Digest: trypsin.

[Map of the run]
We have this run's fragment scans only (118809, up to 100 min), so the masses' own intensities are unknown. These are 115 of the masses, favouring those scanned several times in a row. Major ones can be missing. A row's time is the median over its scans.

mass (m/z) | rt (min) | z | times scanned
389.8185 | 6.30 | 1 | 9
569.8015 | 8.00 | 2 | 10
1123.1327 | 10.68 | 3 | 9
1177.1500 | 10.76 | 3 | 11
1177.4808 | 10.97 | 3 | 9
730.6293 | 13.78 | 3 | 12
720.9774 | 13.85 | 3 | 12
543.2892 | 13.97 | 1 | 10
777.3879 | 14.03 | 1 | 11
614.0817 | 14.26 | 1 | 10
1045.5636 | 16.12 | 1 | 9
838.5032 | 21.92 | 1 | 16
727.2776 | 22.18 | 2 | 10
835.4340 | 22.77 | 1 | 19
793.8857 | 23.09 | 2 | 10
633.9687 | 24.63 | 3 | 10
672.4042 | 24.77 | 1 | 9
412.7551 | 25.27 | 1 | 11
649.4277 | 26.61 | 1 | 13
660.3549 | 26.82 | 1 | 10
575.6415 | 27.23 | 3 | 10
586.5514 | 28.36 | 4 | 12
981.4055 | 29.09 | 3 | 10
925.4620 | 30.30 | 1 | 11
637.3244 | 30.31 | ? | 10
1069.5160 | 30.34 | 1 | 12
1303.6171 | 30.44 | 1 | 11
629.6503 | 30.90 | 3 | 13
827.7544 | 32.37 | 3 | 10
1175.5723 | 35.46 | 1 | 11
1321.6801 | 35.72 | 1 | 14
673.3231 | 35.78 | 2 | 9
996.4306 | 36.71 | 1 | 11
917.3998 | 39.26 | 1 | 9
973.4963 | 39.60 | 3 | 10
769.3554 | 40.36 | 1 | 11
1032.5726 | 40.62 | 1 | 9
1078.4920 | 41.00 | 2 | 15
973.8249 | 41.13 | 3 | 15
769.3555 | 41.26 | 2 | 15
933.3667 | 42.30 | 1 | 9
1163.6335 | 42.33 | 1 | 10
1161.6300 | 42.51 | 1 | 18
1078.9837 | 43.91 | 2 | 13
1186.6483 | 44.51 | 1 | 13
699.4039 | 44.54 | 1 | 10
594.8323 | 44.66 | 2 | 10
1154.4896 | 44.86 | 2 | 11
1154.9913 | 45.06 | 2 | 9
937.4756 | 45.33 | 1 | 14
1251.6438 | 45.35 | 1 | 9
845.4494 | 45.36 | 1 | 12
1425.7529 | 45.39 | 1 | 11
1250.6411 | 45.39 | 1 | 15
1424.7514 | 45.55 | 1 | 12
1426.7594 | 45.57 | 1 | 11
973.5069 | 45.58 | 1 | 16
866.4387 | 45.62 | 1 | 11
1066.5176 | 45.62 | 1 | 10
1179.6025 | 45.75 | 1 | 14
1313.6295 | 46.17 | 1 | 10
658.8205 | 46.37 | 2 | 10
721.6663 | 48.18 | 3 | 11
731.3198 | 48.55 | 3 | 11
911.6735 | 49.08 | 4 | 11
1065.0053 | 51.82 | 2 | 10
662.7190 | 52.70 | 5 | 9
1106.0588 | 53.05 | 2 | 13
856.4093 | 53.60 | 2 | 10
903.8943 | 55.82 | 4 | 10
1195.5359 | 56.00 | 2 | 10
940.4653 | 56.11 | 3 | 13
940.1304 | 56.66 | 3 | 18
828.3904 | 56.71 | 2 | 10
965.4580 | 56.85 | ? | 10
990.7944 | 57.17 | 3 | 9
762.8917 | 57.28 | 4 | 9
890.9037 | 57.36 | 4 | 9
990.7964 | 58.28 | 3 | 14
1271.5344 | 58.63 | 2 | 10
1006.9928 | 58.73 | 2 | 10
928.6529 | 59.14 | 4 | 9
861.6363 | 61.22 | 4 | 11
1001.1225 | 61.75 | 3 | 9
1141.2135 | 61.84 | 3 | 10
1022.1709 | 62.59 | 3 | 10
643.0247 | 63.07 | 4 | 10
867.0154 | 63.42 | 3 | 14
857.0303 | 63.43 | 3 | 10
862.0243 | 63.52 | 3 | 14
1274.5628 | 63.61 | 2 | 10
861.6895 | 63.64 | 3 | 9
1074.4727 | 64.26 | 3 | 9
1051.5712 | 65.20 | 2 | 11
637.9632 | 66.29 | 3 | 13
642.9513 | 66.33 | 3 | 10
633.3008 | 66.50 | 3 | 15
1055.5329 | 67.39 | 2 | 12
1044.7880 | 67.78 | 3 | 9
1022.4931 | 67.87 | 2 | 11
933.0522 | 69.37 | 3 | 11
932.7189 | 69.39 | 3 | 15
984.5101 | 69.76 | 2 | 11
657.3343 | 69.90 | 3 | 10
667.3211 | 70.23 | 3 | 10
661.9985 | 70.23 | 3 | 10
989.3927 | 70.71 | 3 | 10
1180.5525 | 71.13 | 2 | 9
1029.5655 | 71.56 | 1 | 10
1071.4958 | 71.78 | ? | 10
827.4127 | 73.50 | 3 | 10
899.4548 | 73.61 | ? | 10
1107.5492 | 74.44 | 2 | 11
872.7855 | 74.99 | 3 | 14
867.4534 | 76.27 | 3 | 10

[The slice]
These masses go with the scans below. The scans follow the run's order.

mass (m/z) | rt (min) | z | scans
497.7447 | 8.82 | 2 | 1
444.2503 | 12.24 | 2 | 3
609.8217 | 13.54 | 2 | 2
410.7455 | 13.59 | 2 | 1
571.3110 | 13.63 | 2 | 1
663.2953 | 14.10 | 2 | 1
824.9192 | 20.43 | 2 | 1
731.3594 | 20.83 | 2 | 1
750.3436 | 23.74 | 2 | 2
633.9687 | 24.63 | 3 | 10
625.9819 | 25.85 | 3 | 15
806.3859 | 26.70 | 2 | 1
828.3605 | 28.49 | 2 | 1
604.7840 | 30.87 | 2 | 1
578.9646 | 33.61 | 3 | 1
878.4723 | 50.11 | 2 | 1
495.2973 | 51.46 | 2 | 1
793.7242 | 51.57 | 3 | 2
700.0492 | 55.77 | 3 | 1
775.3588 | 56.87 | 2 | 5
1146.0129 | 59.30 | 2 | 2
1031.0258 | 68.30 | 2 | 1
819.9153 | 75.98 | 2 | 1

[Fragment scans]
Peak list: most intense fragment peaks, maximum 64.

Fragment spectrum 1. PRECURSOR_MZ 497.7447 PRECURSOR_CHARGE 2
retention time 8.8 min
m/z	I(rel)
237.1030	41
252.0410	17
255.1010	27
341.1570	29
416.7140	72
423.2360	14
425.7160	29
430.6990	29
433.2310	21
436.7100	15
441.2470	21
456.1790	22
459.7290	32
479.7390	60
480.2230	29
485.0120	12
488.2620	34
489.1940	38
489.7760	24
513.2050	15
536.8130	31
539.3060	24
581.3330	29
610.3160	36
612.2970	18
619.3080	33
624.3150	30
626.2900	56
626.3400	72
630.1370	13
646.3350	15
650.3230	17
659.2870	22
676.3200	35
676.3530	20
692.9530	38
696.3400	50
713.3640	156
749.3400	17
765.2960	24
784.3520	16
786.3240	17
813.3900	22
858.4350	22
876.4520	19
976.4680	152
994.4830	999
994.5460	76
Ranked matches: {"SGHSSGLGHR": 0.99}
Marked peaks: 994.4830 (prec+), 713.3640 (y7+), 416.7140 (y8-H2O++), 626.3400 (y6+), 626.2900 (b7+), 696.3400 (y7-NH3+), 425.7160 (y8++), 539.3060 (y5+), 456.1790 (b5+), 513.2050 (b6+)

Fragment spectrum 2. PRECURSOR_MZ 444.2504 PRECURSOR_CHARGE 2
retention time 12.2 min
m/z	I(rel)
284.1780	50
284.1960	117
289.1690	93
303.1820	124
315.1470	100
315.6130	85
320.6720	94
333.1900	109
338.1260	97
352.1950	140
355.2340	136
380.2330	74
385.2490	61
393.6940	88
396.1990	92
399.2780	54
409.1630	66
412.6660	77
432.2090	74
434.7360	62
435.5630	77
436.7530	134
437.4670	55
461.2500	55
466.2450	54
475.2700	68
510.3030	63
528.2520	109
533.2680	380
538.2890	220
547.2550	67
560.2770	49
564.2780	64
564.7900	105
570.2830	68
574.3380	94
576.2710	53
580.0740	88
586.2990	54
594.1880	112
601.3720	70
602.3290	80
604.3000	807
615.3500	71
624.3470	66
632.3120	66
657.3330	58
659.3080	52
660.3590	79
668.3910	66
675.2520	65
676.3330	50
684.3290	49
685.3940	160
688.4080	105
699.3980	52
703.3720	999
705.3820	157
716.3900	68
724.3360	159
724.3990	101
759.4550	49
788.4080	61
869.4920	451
Ranked matches: {"ALVATEQR": 0.90}
Marked peaks: 703.3720 (y6+), 604.3000 (y5+), 533.2680 (y4+), 352.1950 (y6++), 355.2340 (b4+), 303.1820 (y2+), 284.1960 (b3+), 586.2990 (y5-H2O+)

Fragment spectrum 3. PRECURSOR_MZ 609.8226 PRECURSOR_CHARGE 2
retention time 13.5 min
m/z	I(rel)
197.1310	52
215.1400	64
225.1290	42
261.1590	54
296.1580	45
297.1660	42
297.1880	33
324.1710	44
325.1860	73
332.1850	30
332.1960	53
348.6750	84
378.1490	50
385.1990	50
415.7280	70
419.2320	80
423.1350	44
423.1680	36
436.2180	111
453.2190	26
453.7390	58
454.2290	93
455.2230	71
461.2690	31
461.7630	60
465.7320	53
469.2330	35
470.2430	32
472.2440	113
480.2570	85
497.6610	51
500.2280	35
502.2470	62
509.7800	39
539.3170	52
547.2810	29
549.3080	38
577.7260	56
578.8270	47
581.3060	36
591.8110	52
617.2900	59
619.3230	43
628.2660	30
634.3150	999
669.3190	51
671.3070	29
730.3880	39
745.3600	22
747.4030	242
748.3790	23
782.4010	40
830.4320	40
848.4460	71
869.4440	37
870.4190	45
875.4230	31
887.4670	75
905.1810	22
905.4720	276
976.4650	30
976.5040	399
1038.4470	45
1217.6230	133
Ranked matches: {"EIAGTISQSANK": 0.99}
Marked peaks: 634.3150 (y6+), 976.5040 (y10+), 905.4720 (y9+), 747.4030 (y7+), 472.2440 (b5+), 454.2290 (b5-H2O+), 419.2320 (y4+), 887.4670 (y9-H2O+), 848.4460 (y8+), 415.7280 (y8-H2O++), 215.1400 (a2+), 617.2900 (y6-NH3+), 261.1590 (y2+), 332.1960 (y3+), 296.1580 (b3-H2O+), 870.4190 (b9-NH3+), 782.4010 (b8-H2O+), 830.4320 (y8-H2O+), 869.4440 (b9-H2O+), 547.2810 (y5+)

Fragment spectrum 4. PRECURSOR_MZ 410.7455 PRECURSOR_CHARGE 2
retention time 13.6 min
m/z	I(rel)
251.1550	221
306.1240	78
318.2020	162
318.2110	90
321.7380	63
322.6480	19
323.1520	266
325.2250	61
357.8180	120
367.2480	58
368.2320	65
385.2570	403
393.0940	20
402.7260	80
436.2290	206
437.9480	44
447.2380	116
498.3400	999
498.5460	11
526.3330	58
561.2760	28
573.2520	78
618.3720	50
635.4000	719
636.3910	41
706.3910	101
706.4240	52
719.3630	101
Ranked matches: {"NAHIPLR": 0.99}
Marked peaks: 498.3400 (y4+), 635.4000 (y5+), 385.2570 (y3+), 323.1520 (b3+), 436.2290 (b4+), 318.2020 (y5++), 306.1240 (b3-NH3+), 368.2320 (y3-NH3+), 367.2480 (y3-H2O+), 706.4240 (y6+), 618.3720 (y5-NH3+)

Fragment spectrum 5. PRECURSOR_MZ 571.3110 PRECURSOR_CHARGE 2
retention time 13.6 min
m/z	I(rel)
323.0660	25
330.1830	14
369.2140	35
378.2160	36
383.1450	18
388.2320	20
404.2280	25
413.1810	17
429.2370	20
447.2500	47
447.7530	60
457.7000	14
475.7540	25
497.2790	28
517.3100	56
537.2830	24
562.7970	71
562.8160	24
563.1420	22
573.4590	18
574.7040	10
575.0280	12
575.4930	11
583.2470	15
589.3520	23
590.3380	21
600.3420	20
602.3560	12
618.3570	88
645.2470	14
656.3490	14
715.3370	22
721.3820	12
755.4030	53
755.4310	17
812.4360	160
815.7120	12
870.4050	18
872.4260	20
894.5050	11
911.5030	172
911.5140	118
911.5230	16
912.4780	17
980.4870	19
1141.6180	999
Ranked matches: {"MVVGHTIQTR": 0.99}
Marked peaks: 1141.6180 (prec+), 911.5030 (y8+), 812.4360 (y7+), 618.3570 (y5+), 562.7970 (prec-NH3++), 517.3100 (y4+), 755.4030 (y6+), 447.2500 (y8-H2O++), 378.2160 (y6++), 497.2790 (y9-NH3++), 404.2280 (y3+), 600.3420 (y5-H2O+), 330.1830 (b3+)

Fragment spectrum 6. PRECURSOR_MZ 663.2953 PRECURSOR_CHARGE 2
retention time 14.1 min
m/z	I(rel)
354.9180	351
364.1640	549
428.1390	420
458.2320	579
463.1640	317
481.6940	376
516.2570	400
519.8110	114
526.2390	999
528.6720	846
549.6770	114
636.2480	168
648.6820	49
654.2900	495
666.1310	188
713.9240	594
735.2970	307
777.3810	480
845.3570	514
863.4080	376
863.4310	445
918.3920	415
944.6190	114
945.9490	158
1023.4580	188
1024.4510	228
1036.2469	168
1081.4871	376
Ranked matches: {"SGTGC[Carbamidomethyl]TEIGVC[Carbamidomethyl]GK": 0.90}
Marked peaks: 364.1640 (y3+), 845.3570 (b9-H2O+), 654.2900 (prec-H2O++), 863.4310 (y8+), 463.1640 (b5+), 1023.4580 (y9+)

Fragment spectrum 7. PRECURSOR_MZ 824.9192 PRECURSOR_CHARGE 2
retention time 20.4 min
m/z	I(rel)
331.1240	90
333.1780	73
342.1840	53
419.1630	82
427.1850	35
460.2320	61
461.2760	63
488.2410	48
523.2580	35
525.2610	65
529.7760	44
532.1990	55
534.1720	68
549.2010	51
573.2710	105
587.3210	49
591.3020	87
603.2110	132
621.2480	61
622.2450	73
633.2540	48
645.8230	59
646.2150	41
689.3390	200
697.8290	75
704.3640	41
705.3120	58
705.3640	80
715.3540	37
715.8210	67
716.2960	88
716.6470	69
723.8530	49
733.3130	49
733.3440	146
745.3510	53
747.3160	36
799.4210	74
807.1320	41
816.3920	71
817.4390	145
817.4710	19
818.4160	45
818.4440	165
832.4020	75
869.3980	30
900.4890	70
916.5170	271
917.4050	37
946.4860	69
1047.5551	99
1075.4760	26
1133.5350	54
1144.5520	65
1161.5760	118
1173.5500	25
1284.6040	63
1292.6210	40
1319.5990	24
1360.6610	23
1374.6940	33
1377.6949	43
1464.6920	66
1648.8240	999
Ranked matches: {"AISSENMVLNEKGEK": 0.99}
Marked peaks: 1648.8240 (prec+), 916.5170 (y8+), 689.3390 (y12++), 817.4390 (y7+), 1161.5760 (y10+), 1047.5551 (y9+), 331.1240 (internal SEN), 716.2960 (b7-NH3+), 832.4020 (b8+), 799.4210 (y7-H2O+), 333.1780 (y3+), 816.3920 (prec-NH3++), 1464.6920 (y13+), 1144.5520 (y10-NH3+), 461.2760 (y4+), 645.8230 (y11++), 723.8530 (y13-H2O++), 733.3130 (b7+), 488.2410 (b5+), 1377.6949 (y12+), 704.3640 (y6+), 1360.6610 (y12-NH3+)

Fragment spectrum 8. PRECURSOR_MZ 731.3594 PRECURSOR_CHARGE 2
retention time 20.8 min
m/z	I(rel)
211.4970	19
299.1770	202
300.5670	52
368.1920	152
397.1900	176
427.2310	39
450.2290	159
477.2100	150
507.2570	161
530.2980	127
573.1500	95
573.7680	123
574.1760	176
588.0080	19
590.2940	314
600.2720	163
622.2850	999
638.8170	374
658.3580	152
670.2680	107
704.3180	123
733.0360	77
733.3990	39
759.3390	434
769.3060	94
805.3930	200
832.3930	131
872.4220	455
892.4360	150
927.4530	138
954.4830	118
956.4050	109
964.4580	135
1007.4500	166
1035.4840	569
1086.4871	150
Ranked matches: {"NALQYIHDGSSTR": 0.99}
Marked peaks: 622.2850 (y6+), 1035.4840 (y9+), 872.4220 (y8+), 759.3390 (y7+), 638.8170 (y11++), 590.2940 (b5+), 299.1770 (b3+), 507.2570 (y5+), 450.2290 (y4+), 573.7680 (y10-NH3++), 427.2310 (b4+)

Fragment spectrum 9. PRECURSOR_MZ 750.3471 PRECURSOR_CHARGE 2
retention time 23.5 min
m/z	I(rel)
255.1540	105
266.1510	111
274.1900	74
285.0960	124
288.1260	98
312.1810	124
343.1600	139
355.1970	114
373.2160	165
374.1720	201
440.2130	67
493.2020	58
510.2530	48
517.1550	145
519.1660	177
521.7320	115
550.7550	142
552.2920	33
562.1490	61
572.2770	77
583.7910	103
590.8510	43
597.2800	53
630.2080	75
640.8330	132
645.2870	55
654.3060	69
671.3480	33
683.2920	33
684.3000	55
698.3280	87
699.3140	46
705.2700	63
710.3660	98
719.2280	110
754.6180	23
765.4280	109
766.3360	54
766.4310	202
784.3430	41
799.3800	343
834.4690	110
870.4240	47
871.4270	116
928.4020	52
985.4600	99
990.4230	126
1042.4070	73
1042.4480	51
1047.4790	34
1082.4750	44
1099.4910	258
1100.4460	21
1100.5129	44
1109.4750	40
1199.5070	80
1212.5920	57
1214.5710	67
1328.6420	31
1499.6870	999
Ranked matches: {"TADLGGN[Deamidated]ATTSDFTK": 0.95}
Marked peaks: 1499.6870 (prec+), 799.3800 (y7+), 1099.4910 (y11+), 343.1600 (internal DLGG), 990.4230 (b11+), 521.7320 (y10++), 985.4600 (y9+), 698.3280 (y6+), 440.2130 (b5-H2O+), 1212.5920 (y12+), 597.2800 (y5+), 1042.4480 (y10+), 510.2530 (y4+), 870.4240 (y8+), 1082.4750 (y11-NH3+), 784.3430 (b9-H2O+), 683.2920 (b8-H2O+)

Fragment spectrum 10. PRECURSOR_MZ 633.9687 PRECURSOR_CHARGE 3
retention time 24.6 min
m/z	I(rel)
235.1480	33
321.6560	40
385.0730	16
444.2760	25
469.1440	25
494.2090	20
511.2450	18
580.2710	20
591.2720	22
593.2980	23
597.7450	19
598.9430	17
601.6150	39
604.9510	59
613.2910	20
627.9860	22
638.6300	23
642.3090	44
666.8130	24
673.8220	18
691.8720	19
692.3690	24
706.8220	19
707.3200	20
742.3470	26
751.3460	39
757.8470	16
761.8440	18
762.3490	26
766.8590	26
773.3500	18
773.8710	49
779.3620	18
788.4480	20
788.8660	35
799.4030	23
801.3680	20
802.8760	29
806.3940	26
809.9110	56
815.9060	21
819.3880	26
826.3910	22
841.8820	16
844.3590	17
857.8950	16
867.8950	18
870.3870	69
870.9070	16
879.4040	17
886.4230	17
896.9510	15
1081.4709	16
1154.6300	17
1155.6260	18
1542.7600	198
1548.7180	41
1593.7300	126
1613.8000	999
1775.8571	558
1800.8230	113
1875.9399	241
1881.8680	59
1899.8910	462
Ranked matches: {"VYAC[Carbamidomethyl]EVTHQGLSSPVTK, carrying an aluminium ion in place of three protons (+23.958 Da) at an undetermined site": 0.40}
Marked peaks: 1899.8910 (prec+), 1800.8230 (y16+), 1548.7180 (y14-H2O+), 235.1480 (a2+), 819.3880 (y15++), 444.2760 (y4+), 494.2090 (b4+), 788.4480 (y8+), 1155.6260 (y11+ isotope), 1154.6300 (y11+)

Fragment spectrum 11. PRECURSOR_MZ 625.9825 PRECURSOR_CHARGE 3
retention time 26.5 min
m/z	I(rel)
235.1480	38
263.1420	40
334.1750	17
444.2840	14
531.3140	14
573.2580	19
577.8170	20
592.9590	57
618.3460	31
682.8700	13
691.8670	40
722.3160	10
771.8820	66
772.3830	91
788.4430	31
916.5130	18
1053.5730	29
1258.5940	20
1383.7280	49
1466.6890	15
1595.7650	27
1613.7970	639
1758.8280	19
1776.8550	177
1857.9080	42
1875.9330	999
Ranked matches: {"VYAC[Carbamidomethyl]EVTHQGLSSPVTK": 0.99}
Marked peaks: 1875.9330 (prec+), 1613.7970 (y15+), 1776.8550 (y16+), 772.3830 (y14++ isotope), 771.8820 (y14++), 592.9590 (y16+++), 691.8670 (y13++), 263.1420 (b2+), 235.1480 (a2+), 618.3460 (y6+), 788.4430 (y8+), 1053.5730 (y10+), 1595.7650 (y15-H2O+), 577.8170 (y11++), 1258.5940 (b11+), 573.2580 (b10++), 1758.8280 (y16-H2O+), 916.5130 (y9+), 334.1750 (b3+), 531.3140 (y5+), 444.2840 (y4+), 682.8700 (y13-H2O++), 722.3160 (b6+)

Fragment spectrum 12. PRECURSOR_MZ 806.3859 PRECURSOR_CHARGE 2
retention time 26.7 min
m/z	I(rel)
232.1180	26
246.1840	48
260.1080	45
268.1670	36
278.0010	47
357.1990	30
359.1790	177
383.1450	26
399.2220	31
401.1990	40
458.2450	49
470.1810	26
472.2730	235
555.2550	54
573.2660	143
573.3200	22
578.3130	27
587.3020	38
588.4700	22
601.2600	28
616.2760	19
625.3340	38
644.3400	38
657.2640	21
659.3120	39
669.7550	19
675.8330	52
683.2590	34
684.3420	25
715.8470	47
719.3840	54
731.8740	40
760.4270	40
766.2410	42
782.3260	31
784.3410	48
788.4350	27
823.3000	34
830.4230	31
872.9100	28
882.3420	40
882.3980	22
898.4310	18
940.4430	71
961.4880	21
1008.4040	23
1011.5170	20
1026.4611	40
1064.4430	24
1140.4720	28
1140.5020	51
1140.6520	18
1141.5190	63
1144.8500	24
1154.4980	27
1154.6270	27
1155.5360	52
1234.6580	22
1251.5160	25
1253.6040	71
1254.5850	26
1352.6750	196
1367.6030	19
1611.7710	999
Ranked matches: {"C[Carbamidomethyl]VVVDVSHEDPEVK": 0.99}
Marked peaks: 1611.7710 (prec+), 472.2730 (y4+), 1352.6750 (y12+), 359.1790 (b3+), 573.2660 (b5+), 940.4430 (y8+), 1253.6040 (y11+), 555.2550 (b5-H2O+), 1140.5020 (b10+), 458.2450 (b4+), 246.1840 (y2+), 260.1080 (b2+), 587.3020 (y5+)

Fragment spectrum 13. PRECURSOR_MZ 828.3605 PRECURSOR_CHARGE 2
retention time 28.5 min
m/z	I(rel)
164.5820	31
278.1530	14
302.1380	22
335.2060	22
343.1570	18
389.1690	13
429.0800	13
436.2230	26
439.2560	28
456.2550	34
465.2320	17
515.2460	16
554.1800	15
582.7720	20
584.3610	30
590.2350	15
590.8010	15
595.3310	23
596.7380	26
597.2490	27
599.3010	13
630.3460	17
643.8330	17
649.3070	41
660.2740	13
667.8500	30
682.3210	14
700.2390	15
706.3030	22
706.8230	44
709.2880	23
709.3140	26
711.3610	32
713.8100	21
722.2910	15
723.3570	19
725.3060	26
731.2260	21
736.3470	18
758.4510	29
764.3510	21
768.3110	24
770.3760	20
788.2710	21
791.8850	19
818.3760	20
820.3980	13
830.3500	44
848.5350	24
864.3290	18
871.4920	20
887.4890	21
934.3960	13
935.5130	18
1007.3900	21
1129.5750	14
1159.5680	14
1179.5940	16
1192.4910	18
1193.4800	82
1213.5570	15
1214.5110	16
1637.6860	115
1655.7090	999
Ranked matches: {"EDFTQRDDANWMK": 0.90}
Marked peaks: 1655.7090 (prec+), 649.3070 (y5+), 596.7380 (b10++), 764.3510 (y6+), 1007.3900 (b8+), 1192.4910 (b10+), 278.1530 (y2+)

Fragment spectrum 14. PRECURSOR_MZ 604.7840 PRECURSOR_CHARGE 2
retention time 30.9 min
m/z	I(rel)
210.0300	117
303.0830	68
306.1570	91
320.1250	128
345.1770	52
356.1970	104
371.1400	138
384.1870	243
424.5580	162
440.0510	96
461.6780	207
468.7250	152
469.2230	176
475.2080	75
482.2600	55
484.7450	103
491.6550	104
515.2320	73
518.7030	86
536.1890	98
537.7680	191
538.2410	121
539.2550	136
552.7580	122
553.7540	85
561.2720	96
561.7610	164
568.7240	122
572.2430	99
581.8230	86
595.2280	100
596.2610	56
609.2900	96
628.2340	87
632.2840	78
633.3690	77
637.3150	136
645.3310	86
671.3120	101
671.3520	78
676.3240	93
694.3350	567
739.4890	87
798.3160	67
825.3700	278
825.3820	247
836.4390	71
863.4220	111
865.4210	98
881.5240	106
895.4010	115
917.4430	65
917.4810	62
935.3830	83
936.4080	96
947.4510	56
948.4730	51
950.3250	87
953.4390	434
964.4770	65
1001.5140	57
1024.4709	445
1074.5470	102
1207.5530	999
Ranked matches: {"SPAQMGVTMMR": 0.99}
Marked peaks: 694.3350 (y6+), 1024.4709 (y9+), 953.4390 (y8+), 825.3820 (y7+), 384.1870 (b4+), 637.3150 (y5+), 552.7580 (y10-NH3++), 538.2410 (y4+), 671.3120 (b7+), 572.2430 (b6+), 561.2720 (y10++), 936.4080 (y8-NH3+), 676.3240 (y6-H2O+), 306.1570 (y2+), 515.2320 (b5+), 596.2610 (prec-NH3++)

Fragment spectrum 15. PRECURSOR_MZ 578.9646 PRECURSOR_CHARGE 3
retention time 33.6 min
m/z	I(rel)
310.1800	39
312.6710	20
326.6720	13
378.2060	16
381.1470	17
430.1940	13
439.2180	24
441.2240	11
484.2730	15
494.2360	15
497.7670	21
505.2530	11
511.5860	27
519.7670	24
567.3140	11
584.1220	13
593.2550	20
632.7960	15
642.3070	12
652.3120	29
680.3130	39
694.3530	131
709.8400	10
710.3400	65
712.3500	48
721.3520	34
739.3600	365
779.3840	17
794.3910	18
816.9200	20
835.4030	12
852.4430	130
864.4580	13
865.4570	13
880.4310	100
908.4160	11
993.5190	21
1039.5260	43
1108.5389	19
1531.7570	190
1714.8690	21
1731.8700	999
Ranked matches: {"TNQGIPELNASSVGM[Oxidation]AK selected as M+2": 0.50}
Marked peaks: 880.4310 (y9+), 993.5190 (y10+), 1108.5389 (b11-NH3+)

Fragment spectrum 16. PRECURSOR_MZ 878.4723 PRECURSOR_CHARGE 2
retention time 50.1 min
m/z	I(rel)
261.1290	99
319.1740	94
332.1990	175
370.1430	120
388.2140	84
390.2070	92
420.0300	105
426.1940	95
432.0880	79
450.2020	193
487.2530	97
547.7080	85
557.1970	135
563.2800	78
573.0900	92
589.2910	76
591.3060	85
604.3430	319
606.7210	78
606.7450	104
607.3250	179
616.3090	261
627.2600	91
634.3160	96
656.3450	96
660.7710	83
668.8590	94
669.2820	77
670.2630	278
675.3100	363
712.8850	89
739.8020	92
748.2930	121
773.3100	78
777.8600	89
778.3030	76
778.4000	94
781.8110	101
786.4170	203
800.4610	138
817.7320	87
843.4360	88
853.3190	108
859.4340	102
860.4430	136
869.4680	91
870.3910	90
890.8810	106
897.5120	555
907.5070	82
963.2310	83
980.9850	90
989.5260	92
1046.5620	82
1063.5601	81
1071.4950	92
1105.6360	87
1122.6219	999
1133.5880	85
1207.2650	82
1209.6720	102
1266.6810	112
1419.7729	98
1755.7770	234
Ranked matches: {"AIFASGSPQPPVTLASGR": 0.99}
Marked peaks: 1122.6219 (y11+), 897.5120 (y9+), 604.3430 (y6+), 616.3090 (b7-H2O+), 786.4170 (y16++), 332.1990 (b3+), 800.4610 (y8+), 1266.6810 (y13+), 859.4340 (b9+), 1209.6720 (y12+), 1419.7729 (b15-H2O+), 634.3160 (b7+), 668.8590 (y14-NH3++), 319.1740 (y3+), 390.2070 (y4+), 869.4680 (prec-H2O++), 712.8850 (y15++)

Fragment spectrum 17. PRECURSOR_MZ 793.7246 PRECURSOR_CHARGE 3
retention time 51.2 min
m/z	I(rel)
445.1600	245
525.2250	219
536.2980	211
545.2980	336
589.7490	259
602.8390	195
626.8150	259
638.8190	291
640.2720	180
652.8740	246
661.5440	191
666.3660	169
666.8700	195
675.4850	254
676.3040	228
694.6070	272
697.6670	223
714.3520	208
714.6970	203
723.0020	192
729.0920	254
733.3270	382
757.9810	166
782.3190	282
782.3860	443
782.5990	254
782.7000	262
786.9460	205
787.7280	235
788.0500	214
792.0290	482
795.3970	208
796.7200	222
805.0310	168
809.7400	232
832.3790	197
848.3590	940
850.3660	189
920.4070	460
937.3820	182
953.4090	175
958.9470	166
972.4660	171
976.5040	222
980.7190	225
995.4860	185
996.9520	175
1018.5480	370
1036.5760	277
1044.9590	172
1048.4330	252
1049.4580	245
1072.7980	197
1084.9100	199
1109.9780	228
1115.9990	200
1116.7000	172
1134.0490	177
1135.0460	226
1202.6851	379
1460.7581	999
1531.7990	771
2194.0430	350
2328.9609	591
Ranked matches: unassigned

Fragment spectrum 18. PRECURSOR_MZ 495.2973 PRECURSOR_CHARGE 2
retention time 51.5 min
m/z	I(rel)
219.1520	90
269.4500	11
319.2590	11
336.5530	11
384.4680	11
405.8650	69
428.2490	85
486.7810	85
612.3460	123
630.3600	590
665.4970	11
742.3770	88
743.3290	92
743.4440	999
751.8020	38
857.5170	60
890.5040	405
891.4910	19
Ranked matches: no reliable match

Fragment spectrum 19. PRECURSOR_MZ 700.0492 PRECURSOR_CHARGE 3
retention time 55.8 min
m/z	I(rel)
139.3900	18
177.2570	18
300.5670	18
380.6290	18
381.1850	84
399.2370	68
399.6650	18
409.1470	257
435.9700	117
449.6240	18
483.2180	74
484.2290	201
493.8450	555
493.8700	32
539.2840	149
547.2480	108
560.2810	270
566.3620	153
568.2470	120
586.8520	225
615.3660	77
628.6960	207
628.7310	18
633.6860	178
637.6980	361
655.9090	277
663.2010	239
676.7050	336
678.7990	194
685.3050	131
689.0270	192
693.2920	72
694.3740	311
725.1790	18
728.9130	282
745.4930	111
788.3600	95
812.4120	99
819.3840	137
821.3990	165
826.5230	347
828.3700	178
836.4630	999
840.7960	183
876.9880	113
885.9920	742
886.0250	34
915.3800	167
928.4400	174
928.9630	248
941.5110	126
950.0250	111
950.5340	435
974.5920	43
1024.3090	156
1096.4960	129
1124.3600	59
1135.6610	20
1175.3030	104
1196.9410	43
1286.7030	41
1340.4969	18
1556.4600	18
Ranked matches: {"AQQVSQGLDVLTAKVENAAR": 0.90}
Marked peaks: 836.4630 (y16++), 885.9920 (y17++), 694.3740 (prec-NH3+++), 728.9130 (y14++), 560.2810 (y5+), 633.6860 (y18+++), 941.5110 (y9-H2O+), 876.9880 (y17-H2O++), 950.0250 (y18++), 1286.7030 (y12+)

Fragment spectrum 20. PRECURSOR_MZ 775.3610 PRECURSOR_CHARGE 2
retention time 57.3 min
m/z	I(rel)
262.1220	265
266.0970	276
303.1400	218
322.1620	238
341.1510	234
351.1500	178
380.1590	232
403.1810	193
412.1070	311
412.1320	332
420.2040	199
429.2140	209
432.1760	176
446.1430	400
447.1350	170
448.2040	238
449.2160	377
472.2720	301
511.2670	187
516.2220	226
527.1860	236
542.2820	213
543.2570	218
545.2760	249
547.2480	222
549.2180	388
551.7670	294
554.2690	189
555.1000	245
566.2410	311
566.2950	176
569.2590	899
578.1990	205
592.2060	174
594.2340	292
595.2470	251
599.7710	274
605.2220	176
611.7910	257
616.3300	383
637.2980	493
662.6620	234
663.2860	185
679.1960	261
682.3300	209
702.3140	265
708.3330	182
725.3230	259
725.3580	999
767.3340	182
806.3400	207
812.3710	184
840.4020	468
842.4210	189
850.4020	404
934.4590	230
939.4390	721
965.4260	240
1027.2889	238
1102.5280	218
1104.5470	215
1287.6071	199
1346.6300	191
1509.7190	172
Ranked matches: {"FNWYVDGVEVHNA": 0.98}
Marked peaks: 725.3580 (y7+), 569.2590 (y5+), 939.4390 (y9+), 840.4020 (y8+), 551.7670 (y10++), 594.2340 (b4-NH3+), 262.1220 (b2+), 448.2040 (b3+), 341.1510 (y3+), 543.2570 (y10-NH3++), 1102.5280 (y10+), 420.2040 (a3+), 1346.6300 (b11+), 708.3330 (y7-NH3+)

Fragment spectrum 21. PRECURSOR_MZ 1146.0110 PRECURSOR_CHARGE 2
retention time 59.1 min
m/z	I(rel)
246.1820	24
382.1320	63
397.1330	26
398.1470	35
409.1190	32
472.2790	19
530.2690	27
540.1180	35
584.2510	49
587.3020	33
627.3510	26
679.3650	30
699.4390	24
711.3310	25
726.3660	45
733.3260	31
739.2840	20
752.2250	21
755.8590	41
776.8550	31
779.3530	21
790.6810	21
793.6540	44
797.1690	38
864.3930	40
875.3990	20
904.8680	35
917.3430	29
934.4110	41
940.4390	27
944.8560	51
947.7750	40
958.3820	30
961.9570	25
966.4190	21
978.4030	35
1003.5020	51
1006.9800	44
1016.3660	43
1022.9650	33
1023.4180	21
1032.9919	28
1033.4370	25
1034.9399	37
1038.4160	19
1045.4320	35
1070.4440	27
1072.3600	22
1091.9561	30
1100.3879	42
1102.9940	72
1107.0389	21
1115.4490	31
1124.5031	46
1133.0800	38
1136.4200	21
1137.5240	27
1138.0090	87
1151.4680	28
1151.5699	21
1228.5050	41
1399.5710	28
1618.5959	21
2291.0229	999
Ranked matches: no reliable match

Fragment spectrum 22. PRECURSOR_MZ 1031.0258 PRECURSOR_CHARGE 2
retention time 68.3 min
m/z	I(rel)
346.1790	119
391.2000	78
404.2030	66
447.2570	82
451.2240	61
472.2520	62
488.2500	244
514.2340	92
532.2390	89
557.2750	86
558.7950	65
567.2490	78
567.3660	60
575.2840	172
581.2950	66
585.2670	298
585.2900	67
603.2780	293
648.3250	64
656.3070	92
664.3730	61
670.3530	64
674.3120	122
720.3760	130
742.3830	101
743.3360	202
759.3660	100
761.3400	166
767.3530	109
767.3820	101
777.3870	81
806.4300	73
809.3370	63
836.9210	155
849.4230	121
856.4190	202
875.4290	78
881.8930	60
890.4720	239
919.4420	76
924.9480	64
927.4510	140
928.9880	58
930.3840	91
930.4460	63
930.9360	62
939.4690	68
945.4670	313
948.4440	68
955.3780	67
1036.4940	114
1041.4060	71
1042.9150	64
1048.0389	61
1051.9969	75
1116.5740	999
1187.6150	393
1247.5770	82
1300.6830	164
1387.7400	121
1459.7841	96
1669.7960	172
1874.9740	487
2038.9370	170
Ranked matches: {"DAPFTAASLAPAVEGGVGGFAR": 0.90}
Marked peaks: 1116.5740 (y12+), 1874.9740 (y20+), 1187.6150 (y13+), 945.4670 (b10+), 585.2670 (b6-H2O+), 603.2780 (b6+), 488.2500 (internal PFTAA), 743.3360 (b8-H2O+), 856.4190 (b9-H2O+), 575.2840 (a6+), 761.3400 (b8+), 1300.6830 (y14+), 927.4510 (b10-H2O+), 720.3760 (y8+), 674.3120 (b7+), 1387.7400 (y15+), 849.4230 (y9+), 514.2340 (b5-H2O+), 656.3070 (b7-H2O+), 532.2390 (b5+), 391.2000 (internal FTAA), 558.7950 (y12++), 928.9880 (y20-H2O++)

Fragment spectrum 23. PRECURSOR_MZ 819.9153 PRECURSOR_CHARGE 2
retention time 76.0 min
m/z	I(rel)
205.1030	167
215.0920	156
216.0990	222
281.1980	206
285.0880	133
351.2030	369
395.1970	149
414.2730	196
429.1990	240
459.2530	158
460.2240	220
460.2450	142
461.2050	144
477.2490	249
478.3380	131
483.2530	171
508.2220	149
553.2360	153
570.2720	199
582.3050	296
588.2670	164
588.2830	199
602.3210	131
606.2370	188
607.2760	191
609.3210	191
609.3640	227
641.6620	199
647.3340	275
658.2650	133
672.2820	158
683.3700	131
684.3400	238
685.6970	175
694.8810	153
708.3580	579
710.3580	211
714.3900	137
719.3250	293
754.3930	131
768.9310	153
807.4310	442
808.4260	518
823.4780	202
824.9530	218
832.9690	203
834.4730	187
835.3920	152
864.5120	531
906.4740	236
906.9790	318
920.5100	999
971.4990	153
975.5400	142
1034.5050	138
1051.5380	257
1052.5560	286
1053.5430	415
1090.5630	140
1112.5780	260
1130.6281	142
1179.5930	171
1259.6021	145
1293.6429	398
Ranked matches: {"MTLNQMLVELDGFK": 0.99}
Marked peaks: 920.5100 (y8+), 708.3580 (y6+), 807.4310 (y7+), 1293.6429 (y11+), 351.2030 (y3+), 719.3250 (b6+), 647.3340 (y11++), 1051.5380 (y9+), 460.2240 (b4+), 570.2720 (b5-H2O+), 588.2830 (b5+), 1179.5930 (y10+), 205.1030 (a2+), 1034.5050 (y9-NH3+), 754.3930 (y13++)

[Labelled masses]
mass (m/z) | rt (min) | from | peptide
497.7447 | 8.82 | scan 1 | SGHSSGLGHR
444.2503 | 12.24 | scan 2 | ALVATEQR
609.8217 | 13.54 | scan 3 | EIAGTISQSANK
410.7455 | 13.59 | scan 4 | NAHIPLR
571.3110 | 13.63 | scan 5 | MVVGHTIQTR
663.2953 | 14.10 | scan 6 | SGTGC[Carbamidomethyl]TEIGVC[Carbamidomethyl]GK
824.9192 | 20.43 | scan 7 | AISSENMVLNEKGEK
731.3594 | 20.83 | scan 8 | NALQYIHDGSSTR
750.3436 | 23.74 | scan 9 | TADLGGN[Deamidated]ATTSDFTK
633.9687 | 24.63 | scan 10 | VYAC[Carbamidomethyl]EVTHQGLSSPVTK and an aluminium ion in place of three protons (+23.958 Da), position not fixed by the fragments (only a guess)
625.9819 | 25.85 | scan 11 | VYAC[Carbamidomethyl]EVTHQGLSSPVTK
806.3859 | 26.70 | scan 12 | C[Carbamidomethyl]VVVDVSHEDPEVK
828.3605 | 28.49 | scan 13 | EDFTQRDDANWMK
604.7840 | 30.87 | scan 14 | SPAQMGVTMMR
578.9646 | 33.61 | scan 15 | TNQGIPELNASSVGM[Oxidation]AK selected as M+2 (only a guess)
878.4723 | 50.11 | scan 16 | AIFASGSPQPPVTLASGR
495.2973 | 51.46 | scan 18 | unknown
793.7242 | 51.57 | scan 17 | unknown
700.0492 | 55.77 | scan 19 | AQQVSQGLDVLTAKVENAAR
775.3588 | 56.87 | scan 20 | FNWYVDGVEVHNA
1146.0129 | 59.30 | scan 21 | unknown
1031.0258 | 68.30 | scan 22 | DAPFTAASLAPAVEGGVGGFAR
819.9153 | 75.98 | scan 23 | MTLNQMLVELDGFK